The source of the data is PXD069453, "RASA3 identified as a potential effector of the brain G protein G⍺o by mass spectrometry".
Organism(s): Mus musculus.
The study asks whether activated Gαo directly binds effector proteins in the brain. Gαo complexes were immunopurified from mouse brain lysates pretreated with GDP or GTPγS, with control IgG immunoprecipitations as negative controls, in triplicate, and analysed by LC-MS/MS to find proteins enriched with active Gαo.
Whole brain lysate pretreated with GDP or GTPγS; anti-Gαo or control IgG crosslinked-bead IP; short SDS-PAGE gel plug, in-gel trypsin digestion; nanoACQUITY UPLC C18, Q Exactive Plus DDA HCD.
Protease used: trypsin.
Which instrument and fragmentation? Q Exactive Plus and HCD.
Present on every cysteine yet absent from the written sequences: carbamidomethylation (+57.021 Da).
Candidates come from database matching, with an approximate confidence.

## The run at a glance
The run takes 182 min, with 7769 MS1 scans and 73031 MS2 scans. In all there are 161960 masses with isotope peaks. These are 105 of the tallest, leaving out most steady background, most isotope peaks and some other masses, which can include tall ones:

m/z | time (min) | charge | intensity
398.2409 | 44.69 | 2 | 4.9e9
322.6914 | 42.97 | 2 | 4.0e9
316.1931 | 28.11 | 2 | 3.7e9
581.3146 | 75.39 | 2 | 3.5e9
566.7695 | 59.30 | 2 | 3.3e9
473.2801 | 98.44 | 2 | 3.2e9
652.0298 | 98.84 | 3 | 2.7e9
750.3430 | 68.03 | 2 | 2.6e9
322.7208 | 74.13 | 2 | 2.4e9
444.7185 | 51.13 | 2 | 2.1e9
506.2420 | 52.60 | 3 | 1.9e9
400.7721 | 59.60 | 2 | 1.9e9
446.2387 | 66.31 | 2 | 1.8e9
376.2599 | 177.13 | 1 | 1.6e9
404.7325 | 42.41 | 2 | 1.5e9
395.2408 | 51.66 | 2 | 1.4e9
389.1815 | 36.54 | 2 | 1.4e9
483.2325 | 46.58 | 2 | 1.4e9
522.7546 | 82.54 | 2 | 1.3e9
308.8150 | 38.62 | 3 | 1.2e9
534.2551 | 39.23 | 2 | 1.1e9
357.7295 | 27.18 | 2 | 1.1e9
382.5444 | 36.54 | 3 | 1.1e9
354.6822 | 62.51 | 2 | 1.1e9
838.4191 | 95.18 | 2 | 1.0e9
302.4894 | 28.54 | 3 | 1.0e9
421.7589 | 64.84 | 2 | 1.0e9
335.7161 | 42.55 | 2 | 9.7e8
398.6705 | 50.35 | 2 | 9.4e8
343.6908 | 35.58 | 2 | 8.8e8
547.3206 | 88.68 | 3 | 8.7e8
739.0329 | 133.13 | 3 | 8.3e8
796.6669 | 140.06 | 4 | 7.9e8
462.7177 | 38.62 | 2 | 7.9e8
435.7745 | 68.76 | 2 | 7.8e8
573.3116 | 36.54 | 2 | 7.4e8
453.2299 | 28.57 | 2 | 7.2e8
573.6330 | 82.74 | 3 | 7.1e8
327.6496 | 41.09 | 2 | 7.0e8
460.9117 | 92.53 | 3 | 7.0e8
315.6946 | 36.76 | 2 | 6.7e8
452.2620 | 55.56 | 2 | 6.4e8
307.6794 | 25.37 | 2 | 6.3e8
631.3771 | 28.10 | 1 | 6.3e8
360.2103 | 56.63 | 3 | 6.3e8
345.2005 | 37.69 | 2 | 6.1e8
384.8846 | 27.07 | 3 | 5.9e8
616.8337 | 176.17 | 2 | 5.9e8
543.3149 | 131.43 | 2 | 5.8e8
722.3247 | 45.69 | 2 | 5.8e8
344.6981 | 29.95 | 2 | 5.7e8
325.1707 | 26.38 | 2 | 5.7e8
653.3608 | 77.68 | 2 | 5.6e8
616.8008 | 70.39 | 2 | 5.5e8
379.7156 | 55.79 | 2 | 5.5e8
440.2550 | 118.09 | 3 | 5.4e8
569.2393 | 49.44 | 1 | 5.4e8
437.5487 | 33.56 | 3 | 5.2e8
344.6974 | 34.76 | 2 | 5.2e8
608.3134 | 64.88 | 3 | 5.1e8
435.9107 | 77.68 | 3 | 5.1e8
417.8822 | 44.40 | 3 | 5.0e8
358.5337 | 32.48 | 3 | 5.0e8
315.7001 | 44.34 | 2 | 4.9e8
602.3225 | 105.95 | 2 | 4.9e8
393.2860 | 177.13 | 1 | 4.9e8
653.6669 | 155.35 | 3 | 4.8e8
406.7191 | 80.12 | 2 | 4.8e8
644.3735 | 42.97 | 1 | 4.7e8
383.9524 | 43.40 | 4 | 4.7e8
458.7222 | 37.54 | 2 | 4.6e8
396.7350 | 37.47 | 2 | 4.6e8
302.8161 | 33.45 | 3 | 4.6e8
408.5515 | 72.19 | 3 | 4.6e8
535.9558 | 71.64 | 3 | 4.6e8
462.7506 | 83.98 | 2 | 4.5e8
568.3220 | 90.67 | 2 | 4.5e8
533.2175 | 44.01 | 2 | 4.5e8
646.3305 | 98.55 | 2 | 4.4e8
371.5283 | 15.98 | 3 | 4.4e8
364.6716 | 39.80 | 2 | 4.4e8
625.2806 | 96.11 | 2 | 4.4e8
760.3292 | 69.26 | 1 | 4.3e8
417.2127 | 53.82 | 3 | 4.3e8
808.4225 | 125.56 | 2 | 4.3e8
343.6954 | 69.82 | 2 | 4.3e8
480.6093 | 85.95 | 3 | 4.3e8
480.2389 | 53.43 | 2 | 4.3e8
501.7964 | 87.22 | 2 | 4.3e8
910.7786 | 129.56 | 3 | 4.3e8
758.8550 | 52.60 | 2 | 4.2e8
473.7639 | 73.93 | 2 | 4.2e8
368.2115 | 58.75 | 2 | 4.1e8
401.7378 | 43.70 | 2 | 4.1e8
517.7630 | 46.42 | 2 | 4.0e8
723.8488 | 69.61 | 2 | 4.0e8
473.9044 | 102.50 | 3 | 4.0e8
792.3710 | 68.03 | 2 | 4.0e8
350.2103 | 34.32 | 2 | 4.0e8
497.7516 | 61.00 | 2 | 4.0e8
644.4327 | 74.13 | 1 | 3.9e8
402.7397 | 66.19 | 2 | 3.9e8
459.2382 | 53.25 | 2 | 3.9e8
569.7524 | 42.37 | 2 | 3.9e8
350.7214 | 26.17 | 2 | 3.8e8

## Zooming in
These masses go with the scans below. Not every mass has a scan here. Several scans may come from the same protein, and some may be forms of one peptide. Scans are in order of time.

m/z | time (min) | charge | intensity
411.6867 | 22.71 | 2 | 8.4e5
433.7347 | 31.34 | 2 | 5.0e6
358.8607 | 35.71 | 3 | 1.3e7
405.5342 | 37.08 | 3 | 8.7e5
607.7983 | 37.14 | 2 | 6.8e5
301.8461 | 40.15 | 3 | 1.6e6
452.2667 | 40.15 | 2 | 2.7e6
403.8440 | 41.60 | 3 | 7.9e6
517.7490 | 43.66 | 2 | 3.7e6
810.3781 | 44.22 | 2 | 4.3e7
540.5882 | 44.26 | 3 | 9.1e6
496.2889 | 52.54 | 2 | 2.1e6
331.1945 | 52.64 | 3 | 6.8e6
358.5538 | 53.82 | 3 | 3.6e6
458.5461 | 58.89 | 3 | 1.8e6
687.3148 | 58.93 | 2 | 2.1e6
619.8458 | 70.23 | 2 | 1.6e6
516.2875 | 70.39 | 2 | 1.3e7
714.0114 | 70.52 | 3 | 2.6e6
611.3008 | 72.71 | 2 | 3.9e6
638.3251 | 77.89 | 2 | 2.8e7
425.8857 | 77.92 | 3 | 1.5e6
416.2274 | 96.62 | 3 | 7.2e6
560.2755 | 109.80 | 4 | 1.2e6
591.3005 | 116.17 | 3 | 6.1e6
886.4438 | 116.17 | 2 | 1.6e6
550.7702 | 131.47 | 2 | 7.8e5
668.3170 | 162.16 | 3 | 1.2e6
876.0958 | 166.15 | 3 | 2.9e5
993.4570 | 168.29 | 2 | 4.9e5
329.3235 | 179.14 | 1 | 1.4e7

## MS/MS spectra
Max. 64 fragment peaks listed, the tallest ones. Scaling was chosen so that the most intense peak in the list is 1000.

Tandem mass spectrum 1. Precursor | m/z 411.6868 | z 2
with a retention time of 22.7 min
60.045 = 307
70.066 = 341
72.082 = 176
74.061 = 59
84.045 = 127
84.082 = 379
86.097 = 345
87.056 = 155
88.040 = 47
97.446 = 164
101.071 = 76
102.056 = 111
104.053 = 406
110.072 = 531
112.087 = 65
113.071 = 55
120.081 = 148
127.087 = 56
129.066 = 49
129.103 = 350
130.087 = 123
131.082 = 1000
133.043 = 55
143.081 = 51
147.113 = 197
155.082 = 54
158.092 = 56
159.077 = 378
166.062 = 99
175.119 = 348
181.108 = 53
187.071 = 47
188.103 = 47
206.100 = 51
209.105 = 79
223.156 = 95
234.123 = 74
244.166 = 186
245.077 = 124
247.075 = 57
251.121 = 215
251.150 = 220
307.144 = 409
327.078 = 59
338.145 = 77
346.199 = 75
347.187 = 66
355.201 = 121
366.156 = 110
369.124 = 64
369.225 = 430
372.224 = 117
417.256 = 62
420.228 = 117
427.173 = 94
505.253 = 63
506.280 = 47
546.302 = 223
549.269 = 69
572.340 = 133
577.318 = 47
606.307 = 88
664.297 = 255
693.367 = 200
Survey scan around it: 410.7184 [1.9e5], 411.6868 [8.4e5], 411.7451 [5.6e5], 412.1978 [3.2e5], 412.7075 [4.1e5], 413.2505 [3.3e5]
Best match: SADEICK (99%)
Source protein: Formin-like protein 2 (Fmnl2, A2APV2)
Ion assignments: 147.113 is y(1) | 307.144 is y(2) | 420.228 is y(3) | 549.269 is y(4) | 664.297 is y(5) | 159.077 is b(2) | 129.103 is y(1)-H2O | 130.087 is y(1)-NH3 | 60.045 is a(1) | 131.082 is a(2) | 84.045 is immonium E-H2O | 84.082 is immonium K-NH3 | 86.097 is immonium L/I | 88.040 is immonium D | 102.056 is immonium E | 133.043 is immonium C(cam)

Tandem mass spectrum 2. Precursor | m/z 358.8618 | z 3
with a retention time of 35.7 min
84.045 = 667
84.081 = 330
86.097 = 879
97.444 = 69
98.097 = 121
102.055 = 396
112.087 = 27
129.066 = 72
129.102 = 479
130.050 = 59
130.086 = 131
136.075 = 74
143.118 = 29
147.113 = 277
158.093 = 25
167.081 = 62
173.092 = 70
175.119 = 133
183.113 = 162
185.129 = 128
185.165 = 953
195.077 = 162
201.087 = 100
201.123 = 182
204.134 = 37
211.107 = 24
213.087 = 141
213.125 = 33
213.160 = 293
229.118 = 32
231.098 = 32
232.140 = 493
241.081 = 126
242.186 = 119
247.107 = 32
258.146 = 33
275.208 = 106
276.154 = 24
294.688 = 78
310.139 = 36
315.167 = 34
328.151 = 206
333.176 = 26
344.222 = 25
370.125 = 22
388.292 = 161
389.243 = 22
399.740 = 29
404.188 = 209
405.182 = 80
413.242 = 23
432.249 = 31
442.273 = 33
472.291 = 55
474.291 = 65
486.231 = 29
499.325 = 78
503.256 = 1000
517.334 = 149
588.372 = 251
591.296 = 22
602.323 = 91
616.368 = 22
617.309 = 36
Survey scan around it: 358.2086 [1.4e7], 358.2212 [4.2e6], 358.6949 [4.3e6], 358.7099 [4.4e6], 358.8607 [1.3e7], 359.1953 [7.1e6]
Best match: EEEVAKLEK (99%)
Source protein: Rabankyrin-5 (Ankfy1, Q810B6)
Ion assignments: 147.113 is y(1) | 276.154 is y(2) | 389.243 is y(3) | 517.334 is y(4) | 588.372 is y(5) | 294.688 is y(5)++ | 344.222 is y(6)++ | 129.102 is y(1)-H2O | 130.086 is y(1)-NH3 | 258.146 is y(2)-H2O | 499.325 is y(4)-H2O | 399.740 is y(7)-H2O++ | 241.081 is b(2)-H2O | 370.125 is b(3)-H2O | 102.055 is a(1) | 231.098 is a(2) | 84.045 is immonium E-H2O | 84.081 is immonium K-NH3 | 86.097 is immonium L/I

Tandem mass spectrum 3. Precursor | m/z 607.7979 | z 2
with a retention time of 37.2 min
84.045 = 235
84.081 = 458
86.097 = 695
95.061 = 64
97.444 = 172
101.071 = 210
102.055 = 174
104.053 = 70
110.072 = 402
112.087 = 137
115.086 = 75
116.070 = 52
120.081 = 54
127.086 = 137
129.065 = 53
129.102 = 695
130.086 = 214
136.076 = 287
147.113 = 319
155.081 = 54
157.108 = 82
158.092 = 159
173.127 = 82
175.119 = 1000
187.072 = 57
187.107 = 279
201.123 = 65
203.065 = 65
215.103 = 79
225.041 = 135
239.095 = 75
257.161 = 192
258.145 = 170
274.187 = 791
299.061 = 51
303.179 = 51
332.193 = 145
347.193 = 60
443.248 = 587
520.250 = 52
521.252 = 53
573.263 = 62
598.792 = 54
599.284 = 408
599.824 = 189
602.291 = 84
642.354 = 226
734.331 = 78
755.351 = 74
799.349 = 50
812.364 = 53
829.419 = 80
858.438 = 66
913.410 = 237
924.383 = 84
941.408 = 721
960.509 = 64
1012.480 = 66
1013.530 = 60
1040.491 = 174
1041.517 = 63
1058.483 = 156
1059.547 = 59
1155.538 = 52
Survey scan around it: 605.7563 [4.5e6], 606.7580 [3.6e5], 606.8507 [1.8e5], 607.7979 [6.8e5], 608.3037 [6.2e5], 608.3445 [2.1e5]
Best match: RGGSYYAGEVR (99%)
Source protein: Apical junction component 1 homolog (Ajm1, A2AJA9)
Ion assignments: 175.119 is y(1) | 274.187 is y(2) | 1058.483 is y(10) | 521.252 is b(5) | 755.351 is b(7) | 812.364 is b(8) | 941.408 is b(9) | 1040.491 is b(10) | 157.108 is y(1)-H2O | 158.092 is y(1)-NH3 | 257.161 is y(2)-NH3 | 924.383 is b(9)-NH3 | 913.410 is a(9) | 1012.480 is a(10) | 598.792 is p-H2O++ | 599.284 is p-NH3++ | 84.045 is immonium E-H2O | 102.055 is immonium E | 112.087 is immonium R-NH3 | 136.076 is immonium Y

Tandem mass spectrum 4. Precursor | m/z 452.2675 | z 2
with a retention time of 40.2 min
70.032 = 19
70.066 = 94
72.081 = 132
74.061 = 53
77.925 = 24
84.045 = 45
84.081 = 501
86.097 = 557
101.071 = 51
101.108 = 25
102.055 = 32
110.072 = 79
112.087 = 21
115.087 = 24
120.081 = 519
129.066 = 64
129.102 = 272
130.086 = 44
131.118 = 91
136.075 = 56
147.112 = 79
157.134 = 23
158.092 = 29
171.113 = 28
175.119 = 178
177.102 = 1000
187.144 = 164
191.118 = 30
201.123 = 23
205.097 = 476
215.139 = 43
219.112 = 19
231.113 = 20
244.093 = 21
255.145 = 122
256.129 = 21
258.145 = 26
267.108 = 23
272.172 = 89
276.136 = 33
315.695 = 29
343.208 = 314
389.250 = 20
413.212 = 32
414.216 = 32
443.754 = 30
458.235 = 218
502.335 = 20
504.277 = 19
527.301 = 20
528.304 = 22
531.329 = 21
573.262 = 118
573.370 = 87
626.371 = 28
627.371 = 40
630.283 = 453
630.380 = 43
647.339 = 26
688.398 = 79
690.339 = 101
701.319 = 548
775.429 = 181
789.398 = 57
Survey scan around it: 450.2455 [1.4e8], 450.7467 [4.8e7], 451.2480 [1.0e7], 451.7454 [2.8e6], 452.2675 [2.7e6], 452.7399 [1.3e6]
Best match: KSDALTLR (99%)
Source protein: V-type proton ATPase subunit D (Atp6v1d, P57746)
Ion assignments: 175.119 is y(1) | 389.250 is y(3) | 502.335 is y(4) | 573.370 is y(5) | 688.398 is y(6) | 775.429 is y(7) | 258.145 is b(5)++ | 158.092 is y(1)-NH3 | 101.108 is a(1) | 443.754 is p-NH3++ | 74.061 is immonium T | 84.081 is immonium K-NH3 | 86.097 is immonium L/I | 112.087 is immonium R-NH3

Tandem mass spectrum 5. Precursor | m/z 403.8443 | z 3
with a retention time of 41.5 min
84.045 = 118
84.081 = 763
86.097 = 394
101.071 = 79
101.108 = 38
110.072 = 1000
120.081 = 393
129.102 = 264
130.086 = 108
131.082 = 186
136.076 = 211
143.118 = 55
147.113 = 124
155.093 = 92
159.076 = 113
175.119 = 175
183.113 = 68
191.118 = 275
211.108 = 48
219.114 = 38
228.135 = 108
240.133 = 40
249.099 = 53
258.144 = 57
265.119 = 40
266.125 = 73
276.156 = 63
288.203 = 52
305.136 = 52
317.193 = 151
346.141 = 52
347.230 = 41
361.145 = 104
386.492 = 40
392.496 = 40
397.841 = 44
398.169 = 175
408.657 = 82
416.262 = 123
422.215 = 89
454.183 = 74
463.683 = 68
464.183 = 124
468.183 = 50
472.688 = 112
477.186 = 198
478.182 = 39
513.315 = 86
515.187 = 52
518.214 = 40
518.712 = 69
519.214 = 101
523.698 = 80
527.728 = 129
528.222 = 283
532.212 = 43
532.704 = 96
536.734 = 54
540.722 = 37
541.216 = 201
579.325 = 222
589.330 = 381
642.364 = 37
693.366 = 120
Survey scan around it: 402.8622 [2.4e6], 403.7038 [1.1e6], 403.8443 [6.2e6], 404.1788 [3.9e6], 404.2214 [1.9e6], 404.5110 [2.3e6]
Best match: no peptide assigned

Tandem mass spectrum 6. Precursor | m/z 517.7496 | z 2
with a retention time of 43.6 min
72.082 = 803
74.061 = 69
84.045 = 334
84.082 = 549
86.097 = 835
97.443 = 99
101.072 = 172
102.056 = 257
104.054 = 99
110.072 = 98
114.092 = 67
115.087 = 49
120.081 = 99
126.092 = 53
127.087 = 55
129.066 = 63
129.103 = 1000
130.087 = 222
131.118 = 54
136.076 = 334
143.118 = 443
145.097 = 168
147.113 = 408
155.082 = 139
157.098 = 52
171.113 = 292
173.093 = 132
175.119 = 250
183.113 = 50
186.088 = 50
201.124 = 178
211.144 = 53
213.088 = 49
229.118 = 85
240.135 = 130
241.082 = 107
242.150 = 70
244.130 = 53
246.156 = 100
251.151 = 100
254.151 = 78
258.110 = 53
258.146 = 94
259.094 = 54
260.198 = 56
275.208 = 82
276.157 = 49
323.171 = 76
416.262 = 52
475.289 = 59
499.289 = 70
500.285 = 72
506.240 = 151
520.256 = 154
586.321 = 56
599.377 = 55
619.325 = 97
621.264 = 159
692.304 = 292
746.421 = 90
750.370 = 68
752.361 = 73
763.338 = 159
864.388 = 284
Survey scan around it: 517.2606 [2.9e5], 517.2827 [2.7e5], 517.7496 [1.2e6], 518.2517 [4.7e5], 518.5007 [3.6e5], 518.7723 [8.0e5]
Best match: AVTAADMEAR (99%)
Source protein: Calpain-5 (Capn5, O08688)
Ion assignments: 175.119 is y(1) | 246.156 is y(2) | 506.240 is y(4) | 621.264 is y(5) | 692.304 is y(6) | 763.338 is y(7) | 864.388 is y(8) | 171.113 is b(2) | 254.151 is b(3)-H2O | 143.118 is a(2) | 244.130 is int. TAA | 258.110 is int. AAD | 72.082 is immonium V | 74.061 is immonium T | 84.045 is immonium E-H2O | 102.056 is immonium E | 104.054 is immonium M

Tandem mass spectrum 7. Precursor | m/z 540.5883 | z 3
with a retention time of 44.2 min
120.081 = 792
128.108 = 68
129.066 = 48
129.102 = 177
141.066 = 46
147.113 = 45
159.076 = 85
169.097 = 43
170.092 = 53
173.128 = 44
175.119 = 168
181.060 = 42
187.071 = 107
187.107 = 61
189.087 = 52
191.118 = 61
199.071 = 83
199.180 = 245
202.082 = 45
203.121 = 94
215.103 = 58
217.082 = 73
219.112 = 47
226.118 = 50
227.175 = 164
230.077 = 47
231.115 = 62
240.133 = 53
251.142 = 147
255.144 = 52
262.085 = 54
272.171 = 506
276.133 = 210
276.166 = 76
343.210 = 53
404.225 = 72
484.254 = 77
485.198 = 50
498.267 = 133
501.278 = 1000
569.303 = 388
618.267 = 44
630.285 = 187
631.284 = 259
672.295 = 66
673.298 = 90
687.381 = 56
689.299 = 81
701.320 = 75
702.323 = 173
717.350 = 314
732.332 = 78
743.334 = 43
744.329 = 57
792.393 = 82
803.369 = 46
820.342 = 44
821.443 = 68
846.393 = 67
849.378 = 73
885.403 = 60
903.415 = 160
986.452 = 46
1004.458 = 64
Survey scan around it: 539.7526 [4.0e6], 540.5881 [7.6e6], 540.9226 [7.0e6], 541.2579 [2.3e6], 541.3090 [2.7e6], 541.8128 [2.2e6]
Best match: VDNSSLTGESEPQTR (99%)
Source protein: Sodium/potassium-transporting ATPase subunit alpha-3 (Atp1a3, Q6PIC6) (or a close relative)
Ion assignments: 175.119 is y(1) | 276.166 is y(2) | 404.225 is y(3) | 501.278 is y(4) | 251.142 is y(4)++ | 846.393 is y(7) | 1004.458 is y(9) | 215.103 is b(2) | 484.254 is y(4)-NH3 | 986.452 is y(9)-H2O | 485.198 is b(5)-H2O | 187.107 is a(2)

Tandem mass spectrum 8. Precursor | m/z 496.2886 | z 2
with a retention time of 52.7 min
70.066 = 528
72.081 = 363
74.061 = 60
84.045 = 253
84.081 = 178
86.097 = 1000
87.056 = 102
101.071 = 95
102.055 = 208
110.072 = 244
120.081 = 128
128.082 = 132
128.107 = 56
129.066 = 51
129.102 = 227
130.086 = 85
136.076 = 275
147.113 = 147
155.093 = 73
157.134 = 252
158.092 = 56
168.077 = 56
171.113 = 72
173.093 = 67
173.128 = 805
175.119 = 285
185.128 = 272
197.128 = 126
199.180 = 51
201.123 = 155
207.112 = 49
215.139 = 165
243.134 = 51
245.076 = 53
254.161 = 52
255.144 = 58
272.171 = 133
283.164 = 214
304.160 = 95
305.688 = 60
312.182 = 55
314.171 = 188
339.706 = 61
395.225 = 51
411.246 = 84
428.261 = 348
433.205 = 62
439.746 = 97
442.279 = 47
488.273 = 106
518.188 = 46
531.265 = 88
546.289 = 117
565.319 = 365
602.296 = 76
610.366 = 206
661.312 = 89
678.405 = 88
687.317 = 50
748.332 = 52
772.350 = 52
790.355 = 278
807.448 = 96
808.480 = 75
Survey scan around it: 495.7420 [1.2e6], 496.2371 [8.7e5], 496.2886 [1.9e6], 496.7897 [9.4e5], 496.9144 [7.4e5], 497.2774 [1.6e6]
Best match: LAEIHGVPR (99%)
Source protein: Dihydropyrimidinase-related protein 4 (Dpysl4, O35098)
Ion assignments: 175.119 is y(1) | 272.171 is y(2) | 428.261 is y(4) | 565.319 is y(5) | 283.164 is y(5)++ | 678.405 is y(6) | 339.706 is y(6)++ | 807.448 is y(7) | 439.746 is y(8)++ | 185.128 is b(2) | 314.171 is b(3) | 158.092 is y(1)-NH3 | 254.161 is y(2)-H2O | 255.144 is y(2)-NH3 | 395.225 is y(7)-H2O++ | 157.134 is a(2) | 197.128 is int. VP | 215.139 is int. EI-CO | 243.134 is int. EI | 70.066 is immonium P | 72.081 is immonium V | 84.045 is immonium E-H2O | 86.097 is immonium L/I | 102.055 is immonium E | 110.072 is immonium H

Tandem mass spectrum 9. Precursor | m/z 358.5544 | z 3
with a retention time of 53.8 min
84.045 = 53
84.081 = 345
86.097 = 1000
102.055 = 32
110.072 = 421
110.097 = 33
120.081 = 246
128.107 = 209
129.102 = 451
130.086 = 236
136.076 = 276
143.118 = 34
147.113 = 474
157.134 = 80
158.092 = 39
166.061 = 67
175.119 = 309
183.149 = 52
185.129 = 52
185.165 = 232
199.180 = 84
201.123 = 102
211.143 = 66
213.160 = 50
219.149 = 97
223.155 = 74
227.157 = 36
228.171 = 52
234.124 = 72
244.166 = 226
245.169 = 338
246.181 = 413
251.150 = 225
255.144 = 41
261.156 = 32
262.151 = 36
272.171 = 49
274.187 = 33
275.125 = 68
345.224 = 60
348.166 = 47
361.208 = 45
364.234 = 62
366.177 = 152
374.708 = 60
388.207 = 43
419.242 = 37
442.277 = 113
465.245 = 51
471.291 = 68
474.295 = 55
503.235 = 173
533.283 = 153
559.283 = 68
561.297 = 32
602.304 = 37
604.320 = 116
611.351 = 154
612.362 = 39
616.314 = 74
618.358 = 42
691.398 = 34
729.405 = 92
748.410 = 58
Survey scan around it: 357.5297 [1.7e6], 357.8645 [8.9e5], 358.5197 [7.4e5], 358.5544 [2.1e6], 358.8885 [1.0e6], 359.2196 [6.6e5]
Best match: VLLHHLDVK (99%)
Source protein: Neural cell adhesion molecule L1 (L1cam, Q6PGJ3)
Ion assignments: 147.113 is y(1) | 246.181 is y(2) | 361.208 is y(3) | 474.295 is y(4) | 611.351 is y(5) | 748.410 is y(6) | 374.708 is y(6)++ | 213.160 is b(2) | 129.102 is y(1)-H2O | 130.086 is y(1)-NH3 | 228.171 is y(2)-H2O | 185.165 is a(2) | 364.234 is int. LLH | 366.177 is int. HLD | 388.207 is int. LHH | 465.245 is int. HLDV | 503.235 is int. HHLD | 84.081 is immonium K-NH3 | 86.097 is immonium L/I | 110.072 is immonium H

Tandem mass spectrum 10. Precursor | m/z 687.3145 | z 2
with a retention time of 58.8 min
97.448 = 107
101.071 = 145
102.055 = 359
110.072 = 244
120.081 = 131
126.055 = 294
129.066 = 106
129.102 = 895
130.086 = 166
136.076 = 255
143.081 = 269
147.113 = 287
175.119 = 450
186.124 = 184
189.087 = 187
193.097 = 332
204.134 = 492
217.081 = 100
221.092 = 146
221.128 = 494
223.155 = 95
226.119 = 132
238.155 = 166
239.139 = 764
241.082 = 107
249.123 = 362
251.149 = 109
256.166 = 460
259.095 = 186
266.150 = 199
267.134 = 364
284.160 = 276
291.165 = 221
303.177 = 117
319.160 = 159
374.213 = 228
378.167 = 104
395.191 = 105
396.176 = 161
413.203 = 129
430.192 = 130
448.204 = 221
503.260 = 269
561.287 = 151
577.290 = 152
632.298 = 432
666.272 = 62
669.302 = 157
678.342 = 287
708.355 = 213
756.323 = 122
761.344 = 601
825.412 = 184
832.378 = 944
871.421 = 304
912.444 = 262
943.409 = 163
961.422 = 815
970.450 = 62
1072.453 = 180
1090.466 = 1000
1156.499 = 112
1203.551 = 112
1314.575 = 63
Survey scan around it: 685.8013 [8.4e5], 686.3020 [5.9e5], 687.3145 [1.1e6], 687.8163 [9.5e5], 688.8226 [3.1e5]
Best match: GDSDKYFIEDGK (99%)
Source protein: Neural cell adhesion molecule L1 (L1cam, Q6PGJ3)
Ion assignments: 147.113 is y(1) | 204.134 is y(2) | 319.160 is y(3) | 448.204 is y(4) | 561.287 is y(5) | 708.355 is y(6) | 871.421 is y(7) | 666.272 is b(6) | 129.102 is y(1)-H2O | 130.086 is y(1)-NH3 | 186.124 is y(2)-H2O | 430.192 is y(4)-H2O | 102.055 is immonium E | 120.081 is immonium F | 136.076 is immonium Y

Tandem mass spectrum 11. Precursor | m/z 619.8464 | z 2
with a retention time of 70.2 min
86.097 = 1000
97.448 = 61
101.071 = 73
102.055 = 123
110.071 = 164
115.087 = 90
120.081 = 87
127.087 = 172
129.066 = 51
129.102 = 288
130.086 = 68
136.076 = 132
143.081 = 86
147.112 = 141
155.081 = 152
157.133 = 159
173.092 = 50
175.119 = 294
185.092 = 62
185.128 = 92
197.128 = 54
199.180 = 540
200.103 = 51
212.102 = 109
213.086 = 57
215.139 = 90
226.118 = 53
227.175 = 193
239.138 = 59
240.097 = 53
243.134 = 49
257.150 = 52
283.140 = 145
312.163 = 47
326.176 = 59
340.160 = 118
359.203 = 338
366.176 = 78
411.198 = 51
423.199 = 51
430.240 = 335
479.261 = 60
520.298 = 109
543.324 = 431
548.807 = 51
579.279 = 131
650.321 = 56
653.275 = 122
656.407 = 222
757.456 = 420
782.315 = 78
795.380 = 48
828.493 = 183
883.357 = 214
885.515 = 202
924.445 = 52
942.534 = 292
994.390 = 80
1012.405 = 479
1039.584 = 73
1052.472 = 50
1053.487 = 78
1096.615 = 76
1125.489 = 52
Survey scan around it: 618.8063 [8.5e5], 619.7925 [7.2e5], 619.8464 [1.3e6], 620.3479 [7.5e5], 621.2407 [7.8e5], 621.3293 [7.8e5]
Best match: AAGPGGATLLAPSR (99%)
Source protein: Apical junction component 1 homolog (Ajm1, A2AJA9)
Ion assignments: 175.119 is y(1) | 359.203 is y(3) | 430.240 is y(4) | 543.324 is y(5) | 656.407 is y(6) | 757.456 is y(7) | 828.493 is y(8) | 885.515 is y(9) | 942.534 is y(10) | 1039.584 is y(11) | 520.298 is y(11)++ | 1096.615 is y(12) | 548.807 is y(12)++ | 143.081 is b(2) | 200.103 is b(3) | 411.198 is b(6) | 115.087 is a(2) | 101.071 is int. AG-CO | 127.087 is int. GP-CO | 129.066 is int. AG | 155.081 is int. GP | 157.133 is int. LA-CO | 173.092 is int. AT | 185.092 is int. PS | 185.128 is int. LA | 197.128 is int. TL-H2O | 199.180 is int. LL-CO | 212.102 is int. GPG | 215.139 is int. TL | 226.118 is int. AGP | 227.175 is int. LL | 283.140 is int. AGPG | 86.097 is immonium L/I

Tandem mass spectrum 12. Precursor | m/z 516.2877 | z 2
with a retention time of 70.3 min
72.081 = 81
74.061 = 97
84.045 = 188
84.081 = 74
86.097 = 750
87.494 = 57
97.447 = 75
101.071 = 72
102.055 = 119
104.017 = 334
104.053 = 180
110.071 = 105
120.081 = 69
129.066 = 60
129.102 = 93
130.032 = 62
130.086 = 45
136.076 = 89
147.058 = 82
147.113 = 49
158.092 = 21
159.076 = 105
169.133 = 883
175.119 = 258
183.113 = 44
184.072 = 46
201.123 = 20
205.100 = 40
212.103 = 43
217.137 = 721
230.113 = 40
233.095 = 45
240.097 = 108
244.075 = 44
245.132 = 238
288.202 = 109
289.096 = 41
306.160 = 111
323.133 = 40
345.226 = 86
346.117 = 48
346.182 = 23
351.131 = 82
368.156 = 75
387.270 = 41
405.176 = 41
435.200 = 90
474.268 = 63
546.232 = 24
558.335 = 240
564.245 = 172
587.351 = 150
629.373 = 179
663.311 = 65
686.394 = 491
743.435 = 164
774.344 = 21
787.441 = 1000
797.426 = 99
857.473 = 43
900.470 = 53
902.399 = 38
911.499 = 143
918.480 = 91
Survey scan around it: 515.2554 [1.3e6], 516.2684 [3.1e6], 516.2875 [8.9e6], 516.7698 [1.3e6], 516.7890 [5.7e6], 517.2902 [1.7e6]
Best match: LMTGAGNVLR (99%)
Source protein: Sodium/calcium exchanger 2 (Slc8a2, Q8K596)
Ion assignments: 175.119 is y(1) | 288.202 is y(2) | 387.270 is y(3) | 558.335 is y(5) | 629.373 is y(6) | 686.394 is y(7) | 787.441 is y(8) | 918.480 is y(9) | 245.132 is b(2) | 346.182 is b(3) | 158.092 is y(1)-NH3 | 900.470 is y(9)-H2O | 217.137 is a(2) | 101.071 is int. GA-CO | 129.066 is int. GA | 159.076 is int. TG | 205.100 is int. MT-CO | 212.103 is int. TGA-H2O | 230.113 is int. TGA | 233.095 is int. MT | 72.081 is immonium V | 74.061 is immonium T | 86.097 is immonium L/I | 104.053 is immonium M

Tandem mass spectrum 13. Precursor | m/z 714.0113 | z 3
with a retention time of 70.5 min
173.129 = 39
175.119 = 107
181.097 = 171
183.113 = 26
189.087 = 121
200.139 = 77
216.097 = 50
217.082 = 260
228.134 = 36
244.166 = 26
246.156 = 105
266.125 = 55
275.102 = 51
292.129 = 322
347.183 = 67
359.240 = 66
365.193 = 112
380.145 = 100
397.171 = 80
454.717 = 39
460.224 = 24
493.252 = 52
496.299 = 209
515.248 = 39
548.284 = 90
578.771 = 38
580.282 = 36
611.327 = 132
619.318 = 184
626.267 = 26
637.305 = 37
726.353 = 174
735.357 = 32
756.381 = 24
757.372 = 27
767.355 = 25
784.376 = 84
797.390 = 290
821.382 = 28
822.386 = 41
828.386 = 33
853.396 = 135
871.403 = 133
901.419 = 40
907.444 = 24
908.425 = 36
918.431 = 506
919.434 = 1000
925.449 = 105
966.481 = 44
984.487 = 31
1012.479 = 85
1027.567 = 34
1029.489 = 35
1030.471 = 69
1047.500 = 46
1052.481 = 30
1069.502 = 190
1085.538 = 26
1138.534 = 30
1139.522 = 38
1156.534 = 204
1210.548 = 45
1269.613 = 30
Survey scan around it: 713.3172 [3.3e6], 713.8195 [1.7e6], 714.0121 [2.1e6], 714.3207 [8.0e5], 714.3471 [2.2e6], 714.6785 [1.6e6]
Best match: NLHQSGFSLSGSQADDHIAR (99%)
Source protein: Dihydropyrimidinase-related protein 4 (Dpysl4, O35098)
Ion assignments: 175.119 is y(1) | 246.156 is y(2) | 359.240 is y(3) | 496.299 is y(4) | 611.327 is y(5) | 726.353 is y(6) | 797.390 is y(7) | 925.449 is y(8) | 1012.479 is y(9) | 1069.502 is y(10) | 1156.534 is y(11) | 578.771 is y(11)++ | 1269.613 is y(12) | 228.134 is b(2) | 365.193 is b(3) | 493.252 is b(4) | 580.282 is b(5) | 637.305 is b(6) | 784.376 is b(7) | 871.403 is b(8) | 984.487 is b(9) | 907.444 is y(8)-H2O | 908.425 is y(8)-NH3 | 454.717 is y(8)-NH3++ | 1052.481 is y(10)-NH3 | 1138.534 is y(11)-H2O | 347.183 is b(3)-H2O | 853.396 is b(8)-H2O | 966.481 is b(9)-H2O | 200.139 is a(2) | 756.381 is a(7) | 216.097 is int. QS | 266.125 is int. HQ | 292.129 is int. SGF

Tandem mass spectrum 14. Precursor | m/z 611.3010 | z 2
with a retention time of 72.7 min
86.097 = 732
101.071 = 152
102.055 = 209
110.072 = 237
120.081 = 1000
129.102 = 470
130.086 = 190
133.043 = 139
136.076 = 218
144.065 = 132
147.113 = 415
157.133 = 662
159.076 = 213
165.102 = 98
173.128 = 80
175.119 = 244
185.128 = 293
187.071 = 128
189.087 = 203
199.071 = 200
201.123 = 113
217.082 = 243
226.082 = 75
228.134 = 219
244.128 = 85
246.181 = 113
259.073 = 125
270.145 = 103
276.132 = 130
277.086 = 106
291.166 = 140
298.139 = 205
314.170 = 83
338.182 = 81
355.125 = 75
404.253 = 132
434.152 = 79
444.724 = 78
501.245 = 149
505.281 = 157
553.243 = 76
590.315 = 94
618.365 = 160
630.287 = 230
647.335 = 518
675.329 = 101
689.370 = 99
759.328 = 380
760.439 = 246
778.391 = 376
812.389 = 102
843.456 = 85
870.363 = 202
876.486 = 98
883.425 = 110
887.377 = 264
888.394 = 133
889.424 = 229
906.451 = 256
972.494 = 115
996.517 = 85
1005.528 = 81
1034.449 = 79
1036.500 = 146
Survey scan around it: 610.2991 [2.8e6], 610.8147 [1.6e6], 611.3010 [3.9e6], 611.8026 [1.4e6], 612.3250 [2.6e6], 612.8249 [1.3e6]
Best match: DTVQCLCVVK (99%)
Source protein: Myelin-associated glycoprotein (Mag, P20917)
Ion assignments: 147.113 is y(1) | 246.181 is y(2) | 505.281 is y(4) | 618.365 is y(5) | 778.391 is y(6) | 906.451 is y(7) | 1005.528 is y(8) | 217.082 is b(2) | 129.102 is y(1)-H2O | 130.086 is y(1)-NH3 | 889.424 is y(7)-NH3 | 199.071 is b(2)-H2O | 298.139 is b(3)-H2O | 189.087 is a(2) | 434.152 is int. CLC | 501.245 is int. VQCL | 86.097 is immonium L/I | 101.071 is immonium Q | 133.043 is immonium C(cam)

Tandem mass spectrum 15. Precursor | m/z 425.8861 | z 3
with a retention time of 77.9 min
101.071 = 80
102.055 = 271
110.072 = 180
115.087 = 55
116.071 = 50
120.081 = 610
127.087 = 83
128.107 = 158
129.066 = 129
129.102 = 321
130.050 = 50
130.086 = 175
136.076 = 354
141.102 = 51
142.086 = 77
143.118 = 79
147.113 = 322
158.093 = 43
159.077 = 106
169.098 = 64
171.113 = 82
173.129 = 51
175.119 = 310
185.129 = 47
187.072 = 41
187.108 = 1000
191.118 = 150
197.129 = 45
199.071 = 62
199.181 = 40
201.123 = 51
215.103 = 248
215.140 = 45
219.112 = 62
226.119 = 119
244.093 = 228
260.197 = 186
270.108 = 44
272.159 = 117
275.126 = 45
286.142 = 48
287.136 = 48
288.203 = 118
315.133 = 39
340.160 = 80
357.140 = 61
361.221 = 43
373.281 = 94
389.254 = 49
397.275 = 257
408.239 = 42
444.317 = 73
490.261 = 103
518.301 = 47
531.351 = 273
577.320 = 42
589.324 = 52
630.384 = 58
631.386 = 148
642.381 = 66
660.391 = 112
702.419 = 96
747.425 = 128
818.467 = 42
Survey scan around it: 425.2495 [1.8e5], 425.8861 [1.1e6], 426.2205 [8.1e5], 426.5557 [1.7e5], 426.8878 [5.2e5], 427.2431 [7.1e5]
Best match: DVAGDASESALLK (99%)
Source protein: Sodium/potassium-transporting ATPase subunit alpha-3 (Atp1a3, Q6PIC6)
Ion assignments: 147.113 is y(1) | 260.197 is y(2) | 373.281 is y(3) | 444.317 is y(4) | 531.351 is y(5) | 660.391 is y(6) | 747.425 is y(7) | 818.467 is y(8) | 215.103 is b(2) | 286.142 is b(3) | 129.102 is y(1)-H2O | 130.086 is y(1)-NH3 | 642.381 is y(6)-H2O | 187.108 is a(2) | 244.093 is int. AGD | 272.159 is int. SAL | 315.133 is int. AGDA | 102.055 is immonium E

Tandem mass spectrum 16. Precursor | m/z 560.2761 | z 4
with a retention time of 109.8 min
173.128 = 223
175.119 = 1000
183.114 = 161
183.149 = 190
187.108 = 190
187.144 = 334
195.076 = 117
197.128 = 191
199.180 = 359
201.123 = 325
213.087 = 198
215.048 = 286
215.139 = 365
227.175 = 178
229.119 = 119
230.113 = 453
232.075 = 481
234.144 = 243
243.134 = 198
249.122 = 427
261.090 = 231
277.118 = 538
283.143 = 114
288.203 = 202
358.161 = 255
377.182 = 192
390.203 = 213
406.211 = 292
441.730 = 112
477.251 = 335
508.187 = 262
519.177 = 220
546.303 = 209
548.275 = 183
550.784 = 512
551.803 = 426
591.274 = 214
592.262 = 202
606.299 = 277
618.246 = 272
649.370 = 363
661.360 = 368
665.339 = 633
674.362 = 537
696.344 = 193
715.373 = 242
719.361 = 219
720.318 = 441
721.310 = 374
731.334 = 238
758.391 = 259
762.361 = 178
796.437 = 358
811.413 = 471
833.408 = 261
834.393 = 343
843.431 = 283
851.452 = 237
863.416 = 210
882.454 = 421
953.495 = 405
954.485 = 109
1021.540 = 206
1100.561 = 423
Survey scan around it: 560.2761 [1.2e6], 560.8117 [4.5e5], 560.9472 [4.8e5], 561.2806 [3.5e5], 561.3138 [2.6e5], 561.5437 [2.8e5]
Best match: no confident match

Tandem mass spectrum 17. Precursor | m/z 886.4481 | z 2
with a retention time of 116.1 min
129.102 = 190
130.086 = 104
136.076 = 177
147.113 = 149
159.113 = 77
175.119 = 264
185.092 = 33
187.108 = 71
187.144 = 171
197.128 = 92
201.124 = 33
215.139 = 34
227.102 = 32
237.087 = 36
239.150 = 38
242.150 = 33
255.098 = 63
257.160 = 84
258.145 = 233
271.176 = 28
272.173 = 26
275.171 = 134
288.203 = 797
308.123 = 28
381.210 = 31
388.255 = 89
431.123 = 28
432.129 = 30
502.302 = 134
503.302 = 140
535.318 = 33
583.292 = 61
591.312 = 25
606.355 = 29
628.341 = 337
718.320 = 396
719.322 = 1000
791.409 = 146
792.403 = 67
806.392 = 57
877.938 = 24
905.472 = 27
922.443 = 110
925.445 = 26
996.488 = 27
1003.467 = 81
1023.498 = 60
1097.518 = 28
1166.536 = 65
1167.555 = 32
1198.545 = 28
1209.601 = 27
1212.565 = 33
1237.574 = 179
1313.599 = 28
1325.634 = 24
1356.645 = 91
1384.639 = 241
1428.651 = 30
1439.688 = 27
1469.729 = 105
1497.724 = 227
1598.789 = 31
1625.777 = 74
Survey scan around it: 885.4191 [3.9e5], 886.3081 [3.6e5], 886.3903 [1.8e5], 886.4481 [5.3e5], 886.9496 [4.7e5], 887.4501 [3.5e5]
Best match: SVTDSIRDEYAFLQK (99%)
Source protein: Dynamin-1-like protein (Dnm1l, Q8K1M6)
Ion assignments: 147.113 is y(1) | 275.171 is y(2) | 388.255 is y(3) | 535.318 is y(4) | 606.355 is y(5) | 187.108 is b(2) | 1003.467 is b(9) | 1166.536 is b(10) | 1237.574 is b(11) | 1384.639 is b(12) | 1497.724 is b(13) | 1625.777 is b(14) | 129.102 is y(1)-H2O | 130.086 is y(1)-NH3 | 257.160 is y(2)-H2O | 258.145 is y(2)-NH3 | 159.113 is a(2) | 1356.645 is a(12) | 1469.729 is a(13) | 877.938 is p-NH3++ | 136.076 is immonium Y

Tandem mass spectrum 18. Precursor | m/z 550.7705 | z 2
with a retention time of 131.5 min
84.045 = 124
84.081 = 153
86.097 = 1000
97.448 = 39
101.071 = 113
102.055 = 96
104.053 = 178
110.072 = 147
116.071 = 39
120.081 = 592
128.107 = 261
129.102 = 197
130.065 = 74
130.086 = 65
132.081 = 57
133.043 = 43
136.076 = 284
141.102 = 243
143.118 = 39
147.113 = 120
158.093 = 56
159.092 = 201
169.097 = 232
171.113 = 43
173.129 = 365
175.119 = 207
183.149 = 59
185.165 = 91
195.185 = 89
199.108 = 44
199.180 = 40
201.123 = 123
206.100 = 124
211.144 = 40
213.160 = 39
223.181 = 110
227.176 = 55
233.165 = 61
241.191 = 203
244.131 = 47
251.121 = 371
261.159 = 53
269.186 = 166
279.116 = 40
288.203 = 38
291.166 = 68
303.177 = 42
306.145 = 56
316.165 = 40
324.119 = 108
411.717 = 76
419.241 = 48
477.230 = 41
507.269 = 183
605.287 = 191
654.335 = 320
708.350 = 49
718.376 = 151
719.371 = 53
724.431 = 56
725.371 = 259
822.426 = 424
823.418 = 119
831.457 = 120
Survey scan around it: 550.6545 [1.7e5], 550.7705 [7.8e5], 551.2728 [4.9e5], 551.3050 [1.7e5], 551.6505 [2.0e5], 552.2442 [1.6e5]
Best match: MFPAFGFGAR (99%)
Source protein: Copine-4 (Cpne4, Q8BLR2)
Ion assignments: 175.119 is y(1) | 303.177 is y(3) | 507.269 is y(5) | 654.335 is y(6) | 725.371 is y(7) | 822.426 is y(8) | 411.717 is y(8)++ | 279.116 is b(2) | 158.093 is y(1)-NH3 | 708.350 is y(7)-NH3 | 251.121 is a(2) | 316.165 is int. FPA | 104.053 is immonium M | 120.081 is immonium F

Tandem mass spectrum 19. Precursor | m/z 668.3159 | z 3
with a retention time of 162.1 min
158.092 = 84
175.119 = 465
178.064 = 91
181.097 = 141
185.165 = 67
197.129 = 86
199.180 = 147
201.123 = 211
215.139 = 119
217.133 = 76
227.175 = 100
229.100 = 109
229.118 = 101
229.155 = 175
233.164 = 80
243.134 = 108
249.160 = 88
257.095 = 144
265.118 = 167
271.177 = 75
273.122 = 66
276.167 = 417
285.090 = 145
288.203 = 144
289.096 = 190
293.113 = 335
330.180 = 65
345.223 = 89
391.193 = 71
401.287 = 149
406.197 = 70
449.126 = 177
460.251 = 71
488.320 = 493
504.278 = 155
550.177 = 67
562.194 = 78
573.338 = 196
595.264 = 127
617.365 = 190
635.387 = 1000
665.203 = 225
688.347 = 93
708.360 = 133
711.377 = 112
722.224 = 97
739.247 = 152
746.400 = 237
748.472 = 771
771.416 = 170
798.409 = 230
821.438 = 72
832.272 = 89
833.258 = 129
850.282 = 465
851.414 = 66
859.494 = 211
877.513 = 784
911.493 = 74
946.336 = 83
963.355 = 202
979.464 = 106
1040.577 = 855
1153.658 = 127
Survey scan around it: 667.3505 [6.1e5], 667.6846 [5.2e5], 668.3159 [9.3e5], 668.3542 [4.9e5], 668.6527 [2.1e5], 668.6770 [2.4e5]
Best match: CQCTDGQIYEIFSLIR (99%)
Source protein: Dihydropyrimidinase-related protein 4 (Dpysl4, O35098)
Ion assignments: 175.119 is y(1) | 288.203 is y(2) | 401.287 is y(3) | 488.320 is y(4) | 635.387 is y(5) | 748.472 is y(6) | 877.513 is y(7) | 1040.577 is y(8) | 1153.658 is y(9) | 289.096 is b(2) | 449.126 is b(3) | 550.177 is b(4) | 665.203 is b(5) | 722.224 is b(6) | 850.282 is b(7) | 158.092 is y(1)-NH3 | 271.177 is y(2)-NH3 | 832.272 is b(7)-H2O | 833.258 is b(7)-NH3 | 946.336 is b(8)-NH3 | 199.180 is int. LI-CO | 201.123 is int. SL | 215.139 is int. EI-CO | 227.175 is int. LI | 243.134 is int. EI | 265.118 is int. YE-CO | 293.113 is int. YE | 406.197 is int. IYE

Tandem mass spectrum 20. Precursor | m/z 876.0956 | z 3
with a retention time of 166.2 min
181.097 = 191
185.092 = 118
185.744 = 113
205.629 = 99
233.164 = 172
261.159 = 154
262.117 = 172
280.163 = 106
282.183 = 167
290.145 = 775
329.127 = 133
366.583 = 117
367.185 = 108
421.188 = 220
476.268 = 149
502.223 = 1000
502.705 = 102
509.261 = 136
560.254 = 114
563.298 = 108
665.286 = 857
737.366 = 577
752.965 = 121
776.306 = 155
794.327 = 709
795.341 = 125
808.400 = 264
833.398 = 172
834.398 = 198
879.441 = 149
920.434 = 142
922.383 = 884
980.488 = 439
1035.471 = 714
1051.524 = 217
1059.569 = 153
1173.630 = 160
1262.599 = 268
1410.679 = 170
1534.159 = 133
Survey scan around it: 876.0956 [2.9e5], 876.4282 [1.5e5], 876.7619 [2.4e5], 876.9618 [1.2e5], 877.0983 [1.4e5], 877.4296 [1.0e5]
Best match: FLCPAIMSPSLFNLLQEYPDDR (99%)
Source protein: Disabled homolog 2-interacting protein (Dab2ip, Q3UHC7)
Ion assignments: 290.145 is y(2) | 502.223 is y(4) | 665.286 is y(5) | 794.327 is y(6) | 922.383 is y(7) | 1035.471 is y(8) | 1262.599 is y(10) | 261.159 is b(2) | 421.188 is b(3) | 833.398 is b(7) | 920.434 is b(8) | 233.164 is a(2) | 185.092 is int. SP | 262.117 is int. FN | 329.127 is int. CPA

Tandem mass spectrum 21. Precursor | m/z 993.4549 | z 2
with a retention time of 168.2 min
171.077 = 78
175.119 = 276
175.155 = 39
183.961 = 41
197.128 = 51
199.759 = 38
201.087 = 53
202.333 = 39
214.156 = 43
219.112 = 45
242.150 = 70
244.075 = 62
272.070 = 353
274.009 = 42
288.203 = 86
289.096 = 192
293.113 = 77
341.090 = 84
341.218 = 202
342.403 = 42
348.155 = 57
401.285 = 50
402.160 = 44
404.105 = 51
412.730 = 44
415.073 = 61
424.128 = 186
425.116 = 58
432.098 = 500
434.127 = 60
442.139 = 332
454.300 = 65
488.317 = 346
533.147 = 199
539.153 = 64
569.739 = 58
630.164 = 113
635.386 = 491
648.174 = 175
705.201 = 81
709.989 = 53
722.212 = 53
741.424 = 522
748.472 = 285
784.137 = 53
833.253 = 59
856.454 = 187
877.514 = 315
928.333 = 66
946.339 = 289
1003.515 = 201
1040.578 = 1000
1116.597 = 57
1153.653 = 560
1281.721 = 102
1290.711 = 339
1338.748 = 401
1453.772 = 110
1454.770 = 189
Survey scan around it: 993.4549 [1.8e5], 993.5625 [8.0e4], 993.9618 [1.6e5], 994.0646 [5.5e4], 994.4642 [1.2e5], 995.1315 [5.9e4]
Against scan 19, the neutral mass is about 17.03 Da lighter. Shared peaks include that scan's y(2), y(3), y(4), y(5), y(6), y(7), y(8) and y(9). Shifted by that mass: scan 19's b(2) to 272.070, b(3) to 432.098, b(4) to 533.147, b(5) to 648.174, b(6) to 705.201.
Best match: CQ[-17.0265]CTDGQIYEIFSLIR (75%)
Source protein: Dihydropyrimidinase-related protein 4 (Dpysl4, O35098), if the peptide is right
Ion assignments: 175.119 is y(1) | 288.203 is y(2) | 401.285 is y(3) | 488.317 is y(4) | 635.386 is y(5) | 748.472 is y(6) | 877.514 is y(7) | 1040.578 is y(8) | 1153.653 is y(9) | 1281.721 is y(10) | 1338.748 is y(11) | 1453.772 is y(12) | 272.070 is b(2) | 432.098 is b(3) | 533.147 is b(4) | 648.174 is b(5) | 705.201 is b(6) | 833.253 is b(7) | 946.339 is b(8) | 415.073 is b(3)-NH3 | 630.164 is b(5)-H2O | 928.333 is b(8)-H2O | 244.075 is a(2) | 404.105 is a(3) | 214.156 is int. QI-CO | 242.150 is int. QI | 293.113 is int. YE | 402.160 is int. TDGQ | 1454.770 is y(12) M+1

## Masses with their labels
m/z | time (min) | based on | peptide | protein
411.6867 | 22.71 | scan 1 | SADEICK | Fmnl2
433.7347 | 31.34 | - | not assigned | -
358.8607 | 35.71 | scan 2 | EEEVAKLEK | Ankfy1
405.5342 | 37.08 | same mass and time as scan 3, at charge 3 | RGGSYYAGEVR | Ajm1
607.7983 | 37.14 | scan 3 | RGGSYYAGEVR | Ajm1
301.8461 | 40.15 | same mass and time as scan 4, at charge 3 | KSDALTLR | Atp6v1d
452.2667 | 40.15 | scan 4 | KSDALTLR | Atp6v1d
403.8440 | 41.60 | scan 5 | not assigned | -
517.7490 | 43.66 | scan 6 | AVTAADMEAR | Capn5
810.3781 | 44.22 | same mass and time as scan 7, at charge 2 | VDNSSLTGESEPQTR | Atp1a3 (or a close relative)
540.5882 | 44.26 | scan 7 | VDNSSLTGESEPQTR | Atp1a3 (or a close relative)
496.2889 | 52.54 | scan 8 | LAEIHGVPR | Dpysl4
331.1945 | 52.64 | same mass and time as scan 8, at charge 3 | LAEIHGVPR | Dpysl4
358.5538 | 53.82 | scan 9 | VLLHHLDVK | L1cam
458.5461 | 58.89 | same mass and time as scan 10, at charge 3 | GDSDKYFIEDGK | L1cam
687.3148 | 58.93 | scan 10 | GDSDKYFIEDGK | L1cam
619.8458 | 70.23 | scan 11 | AAGPGGATLLAPSR | Ajm1
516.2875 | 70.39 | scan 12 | LMTGAGNVLR | Slc8a2
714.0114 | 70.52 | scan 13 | NLHQSGFSLSGSQADDHIAR | Dpysl4
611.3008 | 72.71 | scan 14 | DTVQCLCVVK | Mag
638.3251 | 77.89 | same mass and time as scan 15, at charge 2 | DVAGDASESALLK | Atp1a3
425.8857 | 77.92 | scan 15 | DVAGDASESALLK | Atp1a3
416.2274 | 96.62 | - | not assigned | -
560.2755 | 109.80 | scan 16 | not assigned | -
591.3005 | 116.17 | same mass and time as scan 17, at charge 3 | SVTDSIRDEYAFLQK | Dnm1l
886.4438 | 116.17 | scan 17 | SVTDSIRDEYAFLQK | Dnm1l
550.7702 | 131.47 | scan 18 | MFPAFGFGAR | Cpne4
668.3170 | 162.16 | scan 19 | CQCTDGQIYEIFSLIR | Dpysl4
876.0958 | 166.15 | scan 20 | FLCPAIMSPSLFNLLQEYPDDR | Dab2ip
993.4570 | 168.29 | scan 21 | CQ[-17.0265]CTDGQIYEIFSLIR (uncertain) | Dpysl4, if the peptide is right
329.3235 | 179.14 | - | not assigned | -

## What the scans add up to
- Scans 3 and 11: 2 peptides of Apical junction component 1 homolog (Ajm1, A2AJA9). These scans cover residues 322-332 and 617-630 of its 974 residues.
- Scans 7 and 15: 2 peptides of Sodium/potassium-transporting ATPase subunit alpha-3 (Atp1a3, Q6PIC6). These scans cover residues 203-217 and 436-448 of its 1013 residues. 1 of the peptides could also come from a close relative.
- Scans 8, 13 and 19: 3 peptides of Dihydropyrimidinase-related protein 4 (Dpysl4, O35098). These scans cover residues 174-189, 488-496 and 533-552 of its 572 residues. Scan 21 may belong here too.
- Scans 9 and 10: 2 peptides of Neural cell adhesion molecule L1 (L1cam, Q6PGJ3). These scans cover residues 563-574 and 1096-1104 of its 1259 residues.